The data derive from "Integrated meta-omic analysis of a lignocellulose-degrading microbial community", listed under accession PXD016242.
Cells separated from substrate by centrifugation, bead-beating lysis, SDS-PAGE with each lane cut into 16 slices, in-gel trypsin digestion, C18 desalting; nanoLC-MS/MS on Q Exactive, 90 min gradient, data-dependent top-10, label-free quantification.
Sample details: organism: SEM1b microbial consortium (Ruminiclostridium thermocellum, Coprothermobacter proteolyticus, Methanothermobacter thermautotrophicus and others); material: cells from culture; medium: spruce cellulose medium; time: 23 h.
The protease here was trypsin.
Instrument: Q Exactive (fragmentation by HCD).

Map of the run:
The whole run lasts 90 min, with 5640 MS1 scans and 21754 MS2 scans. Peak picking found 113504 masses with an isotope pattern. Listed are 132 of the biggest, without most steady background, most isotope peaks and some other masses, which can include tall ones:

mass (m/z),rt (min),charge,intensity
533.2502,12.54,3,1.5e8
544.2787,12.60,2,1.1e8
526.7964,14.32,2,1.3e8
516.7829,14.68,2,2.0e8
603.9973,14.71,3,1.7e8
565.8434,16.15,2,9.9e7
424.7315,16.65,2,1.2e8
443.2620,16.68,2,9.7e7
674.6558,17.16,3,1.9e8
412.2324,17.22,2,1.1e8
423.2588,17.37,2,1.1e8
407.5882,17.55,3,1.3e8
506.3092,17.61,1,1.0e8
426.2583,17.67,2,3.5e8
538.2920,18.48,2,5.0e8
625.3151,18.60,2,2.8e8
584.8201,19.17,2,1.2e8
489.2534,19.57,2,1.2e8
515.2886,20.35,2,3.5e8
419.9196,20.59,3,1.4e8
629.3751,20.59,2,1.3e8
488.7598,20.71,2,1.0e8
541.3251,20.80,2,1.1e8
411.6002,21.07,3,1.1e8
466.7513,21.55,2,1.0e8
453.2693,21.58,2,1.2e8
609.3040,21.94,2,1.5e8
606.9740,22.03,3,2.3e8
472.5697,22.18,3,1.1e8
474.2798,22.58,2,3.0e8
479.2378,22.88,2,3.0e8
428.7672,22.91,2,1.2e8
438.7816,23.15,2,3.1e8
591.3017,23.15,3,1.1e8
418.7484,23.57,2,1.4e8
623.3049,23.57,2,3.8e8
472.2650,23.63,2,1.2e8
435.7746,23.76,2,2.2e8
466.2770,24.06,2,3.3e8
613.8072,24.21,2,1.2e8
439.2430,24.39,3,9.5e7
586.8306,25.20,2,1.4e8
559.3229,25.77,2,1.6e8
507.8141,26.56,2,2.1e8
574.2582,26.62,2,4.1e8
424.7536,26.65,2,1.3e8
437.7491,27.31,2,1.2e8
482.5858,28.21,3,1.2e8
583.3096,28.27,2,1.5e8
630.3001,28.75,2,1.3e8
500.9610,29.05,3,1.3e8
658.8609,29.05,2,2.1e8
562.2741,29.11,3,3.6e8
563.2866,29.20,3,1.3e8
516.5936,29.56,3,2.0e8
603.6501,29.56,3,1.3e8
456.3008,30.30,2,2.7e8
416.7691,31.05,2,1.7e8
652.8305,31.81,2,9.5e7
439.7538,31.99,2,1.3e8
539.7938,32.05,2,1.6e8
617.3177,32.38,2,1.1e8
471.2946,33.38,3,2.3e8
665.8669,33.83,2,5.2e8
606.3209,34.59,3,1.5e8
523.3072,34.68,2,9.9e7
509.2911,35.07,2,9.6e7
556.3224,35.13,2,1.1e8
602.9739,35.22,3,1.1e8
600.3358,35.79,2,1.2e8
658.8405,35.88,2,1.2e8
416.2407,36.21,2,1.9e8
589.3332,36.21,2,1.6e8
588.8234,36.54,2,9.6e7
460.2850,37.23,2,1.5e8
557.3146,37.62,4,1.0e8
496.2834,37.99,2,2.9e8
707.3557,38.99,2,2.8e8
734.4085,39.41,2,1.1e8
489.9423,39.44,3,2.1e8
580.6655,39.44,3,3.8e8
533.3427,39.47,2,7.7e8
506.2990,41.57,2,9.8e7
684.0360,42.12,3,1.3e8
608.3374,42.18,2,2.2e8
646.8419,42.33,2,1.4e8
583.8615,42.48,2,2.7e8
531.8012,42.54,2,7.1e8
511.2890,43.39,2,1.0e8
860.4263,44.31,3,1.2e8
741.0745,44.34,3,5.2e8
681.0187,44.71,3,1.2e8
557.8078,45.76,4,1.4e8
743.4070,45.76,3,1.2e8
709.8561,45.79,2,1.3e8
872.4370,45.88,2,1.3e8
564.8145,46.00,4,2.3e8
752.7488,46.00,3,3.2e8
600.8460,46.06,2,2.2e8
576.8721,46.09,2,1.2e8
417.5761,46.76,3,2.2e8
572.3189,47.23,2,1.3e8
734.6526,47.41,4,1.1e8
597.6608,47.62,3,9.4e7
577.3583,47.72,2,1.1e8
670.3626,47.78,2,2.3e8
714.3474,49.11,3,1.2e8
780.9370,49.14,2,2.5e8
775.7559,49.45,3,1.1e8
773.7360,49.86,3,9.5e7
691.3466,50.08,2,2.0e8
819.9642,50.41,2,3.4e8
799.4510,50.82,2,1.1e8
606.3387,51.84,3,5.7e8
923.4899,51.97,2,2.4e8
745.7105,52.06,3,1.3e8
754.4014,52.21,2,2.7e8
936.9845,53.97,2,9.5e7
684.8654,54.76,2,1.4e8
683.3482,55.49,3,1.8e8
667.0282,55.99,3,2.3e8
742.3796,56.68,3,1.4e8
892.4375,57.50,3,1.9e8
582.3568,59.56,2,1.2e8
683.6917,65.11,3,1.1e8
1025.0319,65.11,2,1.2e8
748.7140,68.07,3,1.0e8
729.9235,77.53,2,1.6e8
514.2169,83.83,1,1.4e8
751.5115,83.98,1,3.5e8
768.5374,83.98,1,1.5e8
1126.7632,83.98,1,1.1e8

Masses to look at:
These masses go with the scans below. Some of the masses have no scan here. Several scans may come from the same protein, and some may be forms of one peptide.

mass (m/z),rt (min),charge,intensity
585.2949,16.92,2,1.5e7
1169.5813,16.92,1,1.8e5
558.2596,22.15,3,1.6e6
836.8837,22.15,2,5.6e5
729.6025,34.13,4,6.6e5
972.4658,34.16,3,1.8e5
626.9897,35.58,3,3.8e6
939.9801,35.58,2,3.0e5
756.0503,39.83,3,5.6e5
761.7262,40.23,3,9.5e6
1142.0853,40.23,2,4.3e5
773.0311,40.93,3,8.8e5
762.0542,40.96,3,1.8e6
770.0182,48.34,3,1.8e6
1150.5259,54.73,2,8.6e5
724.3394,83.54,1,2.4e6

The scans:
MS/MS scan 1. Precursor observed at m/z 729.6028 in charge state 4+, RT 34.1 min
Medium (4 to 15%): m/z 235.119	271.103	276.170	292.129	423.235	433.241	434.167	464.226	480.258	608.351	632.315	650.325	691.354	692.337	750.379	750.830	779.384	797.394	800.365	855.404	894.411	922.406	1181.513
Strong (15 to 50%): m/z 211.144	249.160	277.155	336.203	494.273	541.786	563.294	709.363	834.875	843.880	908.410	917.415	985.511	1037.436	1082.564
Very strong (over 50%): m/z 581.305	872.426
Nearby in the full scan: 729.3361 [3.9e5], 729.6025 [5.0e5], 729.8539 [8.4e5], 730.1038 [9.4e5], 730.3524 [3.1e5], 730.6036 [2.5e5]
Assignment: VVHGSKC(triox)YDPHTGAVSFPIYQSATFR (confidence 85%); else none of these (confidence 15%)
Interpreted peaks:
423.235 → y3 +TFR
494.273 → y4 +A
581.305 → y5 +S
709.363 → y6 +Q
872.426 → y7 +Y
985.511 → y8 +I
1082.564 → y9 +P
541.786 → y9(2+)
336.203 → b3 +VVH
480.258 → b5 +GS
608.351 → b6 +K
922.406 → b8 +C(triox)Y
1037.436 → b9 +D
750.830 → b14(2+)
800.365 → b15(2+) +V
843.880 → b16(2+) +S
917.415 → b17(2+) +F
563.294 → y5-H2O
691.354 → y6-H2O
692.337 → y6-NH3
855.404 → y7-NH3
650.325 → y11-NH3(2+)
834.875 → b16-H2O(2+)
908.410 → b17-H2O(2+)
894.411 → a8
211.144 → PI internal
235.119 → PH internal
249.160 → IY-CO internal
277.155 → IY internal
292.129 → YQ internal
464.226 → PHTGA internal

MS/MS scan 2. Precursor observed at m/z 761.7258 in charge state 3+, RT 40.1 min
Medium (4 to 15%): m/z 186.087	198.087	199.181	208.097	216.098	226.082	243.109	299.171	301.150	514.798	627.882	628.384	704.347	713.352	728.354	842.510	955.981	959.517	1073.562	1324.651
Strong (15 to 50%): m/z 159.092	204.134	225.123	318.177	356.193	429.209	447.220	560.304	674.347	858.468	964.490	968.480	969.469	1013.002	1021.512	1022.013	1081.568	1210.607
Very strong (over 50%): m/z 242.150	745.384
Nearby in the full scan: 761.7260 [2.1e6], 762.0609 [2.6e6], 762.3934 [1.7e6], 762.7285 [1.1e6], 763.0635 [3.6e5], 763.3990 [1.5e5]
Assignment: LQNPTREELENTIANIENGK (confidence 99%)
Interpreted peaks:
204.134 → y2 +GK
318.177 → y3 +N
447.220 → y4 +E
560.304 → y5 +I
674.347 → y6 +N
745.384 → y7 +A
858.468 → y8 +I
959.517 → y9 +T
1073.562 → y10 +N
964.490 → y17(2+)
1021.512 → y18(2+) +N
242.150 → b2 +LQ
356.193 → b3 +N
968.480 → b8
1081.568 → b9 +L
1210.607 → b10 +E
1324.651 → b11 +N
713.352 → b12(2+) +T
301.150 → y3-NH3
429.209 → y4-H2O
728.354 → y7-NH3
955.981 → y17-NH3(2+)
1013.002 → y18-NH3(2+)
225.123 → b2-NH3
704.347 → b12-H2O(2+)
186.087 → AN internal
198.087 → NT-H2O internal
216.098 → NT internal
243.109 → QN internal
299.171 → IAN internal
1022.013 → y18(2+) iso1

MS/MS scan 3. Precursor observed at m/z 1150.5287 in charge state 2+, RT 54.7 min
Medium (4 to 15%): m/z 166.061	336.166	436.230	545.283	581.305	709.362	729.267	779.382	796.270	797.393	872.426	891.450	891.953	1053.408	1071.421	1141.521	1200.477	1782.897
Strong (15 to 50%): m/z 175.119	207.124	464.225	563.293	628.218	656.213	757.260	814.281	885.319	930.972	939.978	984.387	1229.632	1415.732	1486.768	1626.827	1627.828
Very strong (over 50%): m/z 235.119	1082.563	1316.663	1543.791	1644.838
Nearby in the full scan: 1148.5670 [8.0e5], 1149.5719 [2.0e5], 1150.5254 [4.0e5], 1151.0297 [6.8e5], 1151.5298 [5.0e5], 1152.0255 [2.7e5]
Against scan 1, this peptide measures about 615.34 Da lighter. Shared peaks include that scan's y5, y6, y7 and y9.
Assignment: C(pyrocam)YDPHTGAVSFPIYQSATFR (confidence 70%); else none of these (confidence 30%)
Interpreted peaks:
175.119 → y1 +R
581.305 → y5
709.362 → y6 +Q
872.426 → y7 +Y
1082.563 → y9 +PI
1229.632 → y10 +F
1316.663 → y11 +S
1415.732 → y12 +V
1486.768 → y13 +A
1543.791 → y14 +G
1644.838 → y15 +T
891.450 → y16(2+) +H
939.978 → y17(2+) +P
656.213 → b5
757.260 → b6 +T
814.281 → b7 +G
885.319 → b8 +A
984.387 → b9 +V
1071.421 → b10 +S
563.293 → y5-H2O
1626.827 → y15-H2O
930.972 → y17-H2O(2+)
796.270 → b7-H2O
1053.408 → b10-H2O
1200.477 → b11-H2O
628.218 → a5
729.267 → a6
1141.521 → precursor-H2O(2+)
207.124 → PH-CO internal
235.119 → PH internal
336.166 → PHT internal
464.225 → PHTGA internal
891.953 → y16(2+) iso1
1627.828 → y15-H2O iso1

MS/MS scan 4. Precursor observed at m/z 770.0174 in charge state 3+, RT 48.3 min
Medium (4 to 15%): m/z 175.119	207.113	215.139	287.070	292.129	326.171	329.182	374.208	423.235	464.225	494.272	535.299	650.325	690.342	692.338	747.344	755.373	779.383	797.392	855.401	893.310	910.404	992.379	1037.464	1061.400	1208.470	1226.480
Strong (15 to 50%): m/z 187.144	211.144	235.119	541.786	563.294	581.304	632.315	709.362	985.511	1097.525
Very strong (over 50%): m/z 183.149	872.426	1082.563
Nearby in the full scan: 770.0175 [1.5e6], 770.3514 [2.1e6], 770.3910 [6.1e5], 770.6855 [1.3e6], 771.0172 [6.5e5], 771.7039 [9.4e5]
Compared with scan 1, this peptide measures about 607.35 Da lighter. The peaks in common include scan 1's y3, y4, y5, y6, y7, y8, y9 and y9(2+).
Assignment: C(triox)YDPHTGAVSFPIYQSATFR (confidence 80%); else none of these (confidence 20%)
Interpreted peaks:
175.119 → y1 +R
423.235 → y3 +TF
494.272 → y4 +A
581.304 → y5 +S
709.362 → y6 +Q
872.426 → y7 +Y
985.511 → y8 +I
1082.563 → y9 +P
541.786 → y9(2+)
893.310 → b8
992.379 → b9 +V
1226.480 → b11 +SF
563.294 → y5-H2O
692.338 → y6-NH3
855.401 → y7-NH3
650.325 → y11-NH3(2+)
1061.400 → b10-H2O
1208.470 → b11-H2O
287.070 → a2
183.149 → PI-CO internal
211.144 → PI internal
235.119 → PH internal
292.129 → YQ internal
329.182 → TGAV internal
374.208 → PIY internal
464.225 → PHTGA internal

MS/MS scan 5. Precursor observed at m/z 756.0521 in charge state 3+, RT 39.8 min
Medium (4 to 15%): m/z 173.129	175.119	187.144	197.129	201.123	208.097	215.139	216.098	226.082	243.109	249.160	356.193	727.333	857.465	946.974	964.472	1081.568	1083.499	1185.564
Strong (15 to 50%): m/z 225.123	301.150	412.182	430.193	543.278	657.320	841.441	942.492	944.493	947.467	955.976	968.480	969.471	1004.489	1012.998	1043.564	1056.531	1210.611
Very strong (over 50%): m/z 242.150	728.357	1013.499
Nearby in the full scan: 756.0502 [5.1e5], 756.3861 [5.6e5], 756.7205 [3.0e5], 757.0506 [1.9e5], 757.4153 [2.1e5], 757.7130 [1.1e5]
Compared with scan 2, this peptide measures about 17.02 Da lighter. Recurring here: scan 2's b2, b3, b8, b9 and b10. Moved by the same mass: scan 2's y3 to 301.150, y4 to 430.193, y5 to 543.278, y6 to 657.320, y7 to 728.357.
Assignment: LQNPTREELENTIANIEN(-nh3)GK (confidence 75%); else none of these (confidence 25%)
Interpreted peaks:
301.150 → y3 +N(-nh3)GK
430.193 → y4 +E
543.278 → y5 +I
657.320 → y6 +N
728.357 → y7 +A
841.441 → y8 +I
942.492 → y9 +T
1056.531 → y10 +N
1185.564 → y11 +E
955.976 → y17(2+)
1012.998 → y18(2+) +N
242.150 → b2 +LQ
356.193 → b3 +N
968.480 → b8
1081.568 → b9 +L
1210.611 → b10 +E
412.182 → y4-H2O
946.974 → y17-H2O(2+)
947.467 → y17-NH3(2+)
1004.489 → y18-NH3(2+)
225.123 → b2-NH3
187.144 → TI-CO internal
197.129 → TI-H2O internal
215.139 → TI internal
216.098 → NT internal
243.109 → QN internal
1013.499 → y18(2+) iso1

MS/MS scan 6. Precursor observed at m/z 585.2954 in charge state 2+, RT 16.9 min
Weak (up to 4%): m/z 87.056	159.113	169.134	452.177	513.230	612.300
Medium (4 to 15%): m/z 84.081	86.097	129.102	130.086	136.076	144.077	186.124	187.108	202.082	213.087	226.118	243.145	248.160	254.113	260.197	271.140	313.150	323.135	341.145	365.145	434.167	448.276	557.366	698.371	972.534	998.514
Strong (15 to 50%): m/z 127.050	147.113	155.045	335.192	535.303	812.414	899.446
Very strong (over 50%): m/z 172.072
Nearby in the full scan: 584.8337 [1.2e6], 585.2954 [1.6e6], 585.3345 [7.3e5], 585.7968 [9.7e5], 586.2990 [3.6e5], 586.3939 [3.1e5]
Assignment: GNVSNYSISTK (confidence 99%)
Interpreted peaks:
147.113 → y1 +K
248.160 → y2 +T
335.192 → y3 +S
448.276 → y4 +I
535.303 → y5 +S
698.371 → y6 +Y
812.414 → y7 +N
899.446 → y8 +S
998.514 → y9 +V
172.072 → b2 +GN
271.140 → b3 +V
129.102 → y1-H2O
130.086 → y1-NH3
155.045 → b2-NH3
254.113 → b3-NH3
341.145 → b4-NH3
144.077 → a2
243.145 → a3
159.113 → VS-CO internal
187.108 → VS internal
202.082 → SN internal
365.145 → SNY internal
452.177 → SNYS internal
84.081 → imm. K-NH3
86.097 → imm. L/I
87.056 → imm. N
136.076 → imm. Y

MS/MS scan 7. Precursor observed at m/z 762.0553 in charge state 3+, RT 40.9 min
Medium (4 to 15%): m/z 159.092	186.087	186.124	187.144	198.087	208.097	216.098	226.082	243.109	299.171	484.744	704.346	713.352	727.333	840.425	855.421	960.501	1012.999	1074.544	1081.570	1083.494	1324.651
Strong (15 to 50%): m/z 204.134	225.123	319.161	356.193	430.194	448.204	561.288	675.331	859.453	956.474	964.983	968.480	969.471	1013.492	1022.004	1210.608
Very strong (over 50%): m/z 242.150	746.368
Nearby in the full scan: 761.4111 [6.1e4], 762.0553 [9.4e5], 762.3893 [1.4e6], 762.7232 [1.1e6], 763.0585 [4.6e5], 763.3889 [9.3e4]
Against scan 2, this peptide measures about 0.99 Da heavier. Recurring here: scan 2's b2, b3, b8, b9, b10, b11, b12(2+) and y2. Shifted by that mass: that scan's y3 to 319.161, y4 to 448.204, y5 to 561.288, y6 to 675.331, y7 to 746.368.
Assignment: LQNPTREELENTIANIEN(deam)GK (confidence 99%)
Interpreted peaks:
204.134 → y2 +GK
319.161 → y3 +N(deam)
448.204 → y4 +E
561.288 → y5 +I
675.331 → y6 +N
746.368 → y7 +A
859.453 → y8 +I
960.501 → y9 +T
1074.544 → y10 +N
964.983 → y17(2+)
1022.004 → y18(2+) +N
242.150 → b2 +LQ
356.193 → b3 +N
968.480 → b8
484.744 → b8(2+)
1081.570 → b9 +L
1210.608 → b10 +E
1324.651 → b11 +N
713.352 → b12(2+) +T
186.124 → y2-H2O
430.194 → y4-H2O
956.474 → y17-NH3(2+)
1012.999 → y18-H2O(2+)
1013.492 → y18-NH3(2+)
225.123 → b2-NH3
704.346 → b12-H2O(2+)
186.087 → AN internal
198.087 → NT-H2O internal
216.098 → NT internal
243.109 → QN internal
299.171 → IAN internal

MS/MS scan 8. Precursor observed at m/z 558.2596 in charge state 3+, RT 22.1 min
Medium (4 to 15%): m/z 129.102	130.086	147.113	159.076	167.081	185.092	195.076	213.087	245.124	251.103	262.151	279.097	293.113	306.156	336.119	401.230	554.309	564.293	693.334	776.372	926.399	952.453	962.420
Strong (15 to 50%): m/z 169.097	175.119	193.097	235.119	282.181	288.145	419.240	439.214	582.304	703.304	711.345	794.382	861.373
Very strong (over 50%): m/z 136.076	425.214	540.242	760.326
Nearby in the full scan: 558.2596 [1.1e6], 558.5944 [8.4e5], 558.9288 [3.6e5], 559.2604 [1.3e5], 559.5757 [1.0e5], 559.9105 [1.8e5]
Assignment: HPALYQ(deam)TTGYDYSR (confidence 99%)
Interpreted peaks:
175.119 → y1 +R
262.151 → y2 +S
425.214 → y3 +Y
540.242 → y4 +D
703.304 → y5 +Y
760.326 → y6 +G
861.373 → y7 +T
962.420 → y8 +T
235.119 → b2 +HP
306.156 → b3 +A
419.240 → b4 +L
582.304 → b5 +Y
711.345 → b6 +Q(deam)
245.124 → y2-NH3
288.145 → b3-H2O
401.230 → b4-H2O
564.293 → b5-H2O
693.334 → b6-H2O
794.382 → b7-H2O
952.453 → b9-H2O
554.309 → a5
159.076 → TG internal
169.097 → PA internal
251.103 → YS internal
279.097 → YD internal
282.181 → PAL internal
293.113 → YQ(deam) internal
336.119 → GYD internal
136.076 → imm. Y

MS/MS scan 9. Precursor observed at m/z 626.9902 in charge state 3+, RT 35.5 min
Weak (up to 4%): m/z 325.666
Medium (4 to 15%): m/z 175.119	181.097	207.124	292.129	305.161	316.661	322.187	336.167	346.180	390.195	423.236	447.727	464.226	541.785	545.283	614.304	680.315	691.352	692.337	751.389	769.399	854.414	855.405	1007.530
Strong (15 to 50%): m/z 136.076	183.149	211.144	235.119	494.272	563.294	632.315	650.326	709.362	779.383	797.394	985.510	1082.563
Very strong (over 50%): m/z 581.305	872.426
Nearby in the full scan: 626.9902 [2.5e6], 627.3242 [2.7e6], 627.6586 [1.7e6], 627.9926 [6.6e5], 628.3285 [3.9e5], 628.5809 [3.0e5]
Relative to scan 1, the neutral mass is about 1036.43 Da lighter. Shared peaks include that scan's y3, y4, y5, y6, y7, y8, y9 and y9(2+). Moved by the same mass, divided by the ion's charge: scan 1's b16(2+) to 325.666 (b7(2+) here).
Assignment: PHTGAVSFPIYQSATFR (confidence 99%)
Interpreted peaks:
175.119 → y1 +R
322.187 → y2 +F
423.236 → y3 +T
494.272 → y4 +A
581.305 → y5 +S
709.362 → y6 +Q
872.426 → y7 +Y
985.510 → y8 +I
1082.563 → y9 +P
541.785 → y9(2+)
235.119 → b2 +PH
336.167 → b3 +T
464.226 → b5 +GA
563.294 → b6 +V
650.326 → b7 +S
325.666 → b7(2+)
797.394 → b8 +F
447.727 → b9(2+) +P
1007.530 → b10 +I
779.383 → b15(2+)
305.161 → y2-NH3
691.352 → y6-H2O
692.337 → y6-NH3
346.180 → y6-H2O(2+)
854.414 → y7-H2O
855.405 → y7-NH3
545.283 → b6-H2O
632.315 → b7-H2O
316.661 → b7-H2O(2+)
390.195 → b8-H2O(2+)
207.124 → a2
769.399 → a8
183.149 → PI-CO internal
211.144 → PI internal
292.129 → YQ internal
136.076 → imm. Y

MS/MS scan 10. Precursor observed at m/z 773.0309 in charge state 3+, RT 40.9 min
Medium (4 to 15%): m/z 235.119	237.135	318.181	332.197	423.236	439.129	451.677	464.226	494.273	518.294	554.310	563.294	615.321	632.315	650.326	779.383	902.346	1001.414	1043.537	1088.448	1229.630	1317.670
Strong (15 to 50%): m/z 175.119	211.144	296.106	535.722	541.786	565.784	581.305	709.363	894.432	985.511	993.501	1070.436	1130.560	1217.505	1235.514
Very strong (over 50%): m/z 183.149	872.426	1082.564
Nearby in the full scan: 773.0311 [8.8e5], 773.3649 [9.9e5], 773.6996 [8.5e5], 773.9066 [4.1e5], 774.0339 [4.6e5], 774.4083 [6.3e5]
Against scan 9, the neutral mass is about 438.12 Da heavier. Shared peaks include that scan's y3, y4, y5, y6, y7, y8, y9 and y9(2+). Moved by the same mass: that scan's b5 to 902.346 (b8 here), b6 to 1001.414 (b9 here), b7 to 1088.448 (b10 here), b8 to 1235.514 (b11 here).
Assignment: C(cam)YDPHTGAVSFPIYQSATFR (confidence 99%)
Interpreted peaks:
175.119 → y1 +R
423.236 → y3 +TF
494.273 → y4 +A
581.305 → y5 +S
709.363 → y6 +Q
872.426 → y7 +Y
985.511 → y8 +I
1082.564 → y9 +P
541.786 → y9(2+)
1229.630 → y10 +F
615.321 → y10(2+)
439.129 → b3 +C(cam)YD
902.346 → b8
451.677 → b8(2+)
1001.414 → b9 +V
1088.448 → b10 +S
1235.514 → b11 +F
563.294 → y5-H2O
650.326 → y11-NH3(2+)
1070.436 → b10-H2O
535.722 → b10-H2O(2+)
1217.505 → b11-H2O
296.106 → a2
183.149 → PI-CO internal
211.144 → PI internal
235.119 → PH internal
464.226 → PHTGA internal

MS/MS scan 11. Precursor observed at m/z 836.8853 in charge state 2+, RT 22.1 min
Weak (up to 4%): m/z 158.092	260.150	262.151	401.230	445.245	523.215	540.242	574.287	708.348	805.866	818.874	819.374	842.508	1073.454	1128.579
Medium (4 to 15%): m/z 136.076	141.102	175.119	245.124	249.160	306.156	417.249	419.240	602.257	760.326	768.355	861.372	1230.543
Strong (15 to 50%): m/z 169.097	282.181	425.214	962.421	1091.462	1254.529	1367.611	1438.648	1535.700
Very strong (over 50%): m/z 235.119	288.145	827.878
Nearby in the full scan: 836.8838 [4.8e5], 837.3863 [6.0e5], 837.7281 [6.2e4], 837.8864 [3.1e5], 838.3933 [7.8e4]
Same neutral mass as scan 8, in a different charge state and at about the same time. Shared peaks include scan 8's b4, y1, y2, y3, y4, y6, y7 and y8.
Assignment: HPALYQ(deam)TTGYDYSR (confidence 99%)
Interpreted peaks:
175.119 → y1 +R
262.151 → y2 +S
425.214 → y3 +Y
540.242 → y4 +D
760.326 → y6 +GY
861.372 → y7 +T
962.421 → y8 +T
1091.462 → y9 +Q(deam)
1254.529 → y10 +Y
1367.611 → y11 +L
1438.648 → y12 +A
1535.700 → y13 +P
768.355 → y13(2+)
235.119 → b2 +HP
306.156 → b3 +A
419.240 → b4 +L
158.092 → y1-NH3
245.124 → y2-NH3
523.215 → y4-NH3
1073.454 → y9-H2O
288.145 → b3-H2O
401.230 → b4-H2O
1230.543 → b11-H2O
827.878 → precursor-H2O(2+)
141.102 → PA-CO internal
169.097 → PA internal
282.181 → PAL internal
445.245 → PALY internal
574.287 → PALYQ(deam) internal
136.076 → imm. Y

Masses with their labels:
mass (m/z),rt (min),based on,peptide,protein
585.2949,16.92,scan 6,GNVSNYSISTK,Cys/Met metabolism pyridoxal-phosphate-dependent protein (A3DJ69)
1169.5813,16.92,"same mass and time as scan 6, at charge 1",GNVSNYSISTK,Cys/Met metabolism pyridoxal-phosphate-dependent protein (A3DJ69)
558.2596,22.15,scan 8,HPALYQ(deam)TTGYDYSR,Cys/Met metabolism pyridoxal-phosphate-dependent protein (A3DJ69)
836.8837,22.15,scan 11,HPALYQ(deam)TTGYDYSR,Cys/Met metabolism pyridoxal-phosphate-dependent protein (A3DJ69)
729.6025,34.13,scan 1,VVHGSKC(triox)YDPHTGAVSFPIYQSATFR,Cys/Met metabolism pyridoxal-phosphate-dependent protein (A3DJ69)
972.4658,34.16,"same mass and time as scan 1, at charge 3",VVHGSKC(triox)YDPHTGAVSFPIYQSATFR,Cys/Met metabolism pyridoxal-phosphate-dependent protein (A3DJ69)
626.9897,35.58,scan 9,PHTGAVSFPIYQSATFR,Cys/Met metabolism pyridoxal-phosphate-dependent protein (A3DJ69)
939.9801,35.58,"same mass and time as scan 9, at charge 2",PHTGAVSFPIYQSATFR,Cys/Met metabolism pyridoxal-phosphate-dependent protein (A3DJ69)
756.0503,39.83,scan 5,LQNPTREELENTIANIEN(-nh3)GK (uncertain),"Cys/Met metabolism pyridoxal-phosphate-dependent protein (A3DJ69), if the peptide is right"
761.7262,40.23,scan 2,LQNPTREELENTIANIENGK,Cys/Met metabolism pyridoxal-phosphate-dependent protein (A3DJ69)
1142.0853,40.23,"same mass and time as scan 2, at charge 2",LQNPTREELENTIANIENGK,Cys/Met metabolism pyridoxal-phosphate-dependent protein (A3DJ69)
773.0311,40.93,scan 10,C(cam)YDPHTGAVSFPIYQSATFR,Cys/Met metabolism pyridoxal-phosphate-dependent protein (A3DJ69)
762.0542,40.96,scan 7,LQNPTREELENTIANIEN(deam)GK,Cys/Met metabolism pyridoxal-phosphate-dependent protein (A3DJ69)
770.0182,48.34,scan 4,C(triox)YDPHTGAVSFPIYQSATFR (uncertain),"Cys/Met metabolism pyridoxal-phosphate-dependent protein (A3DJ69), if the peptide is right"
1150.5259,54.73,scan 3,C(pyrocam)YDPHTGAVSFPIYQSATFR (uncertain),"Cys/Met metabolism pyridoxal-phosphate-dependent protein (A3DJ69), if the peptide is right"
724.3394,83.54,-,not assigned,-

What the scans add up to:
- Scans 1, 2, 6, 7, 8, 9, 10 and 11: 6 peptides of Cys/Met metabolism pyridoxal-phosphate-dependent protein (Cthe_2799, A3DJ69, Acetivibrio thermocellus). These scans cover residues 5-75 of its 386 residues. Scans 3, 4 and 5 may belong here too.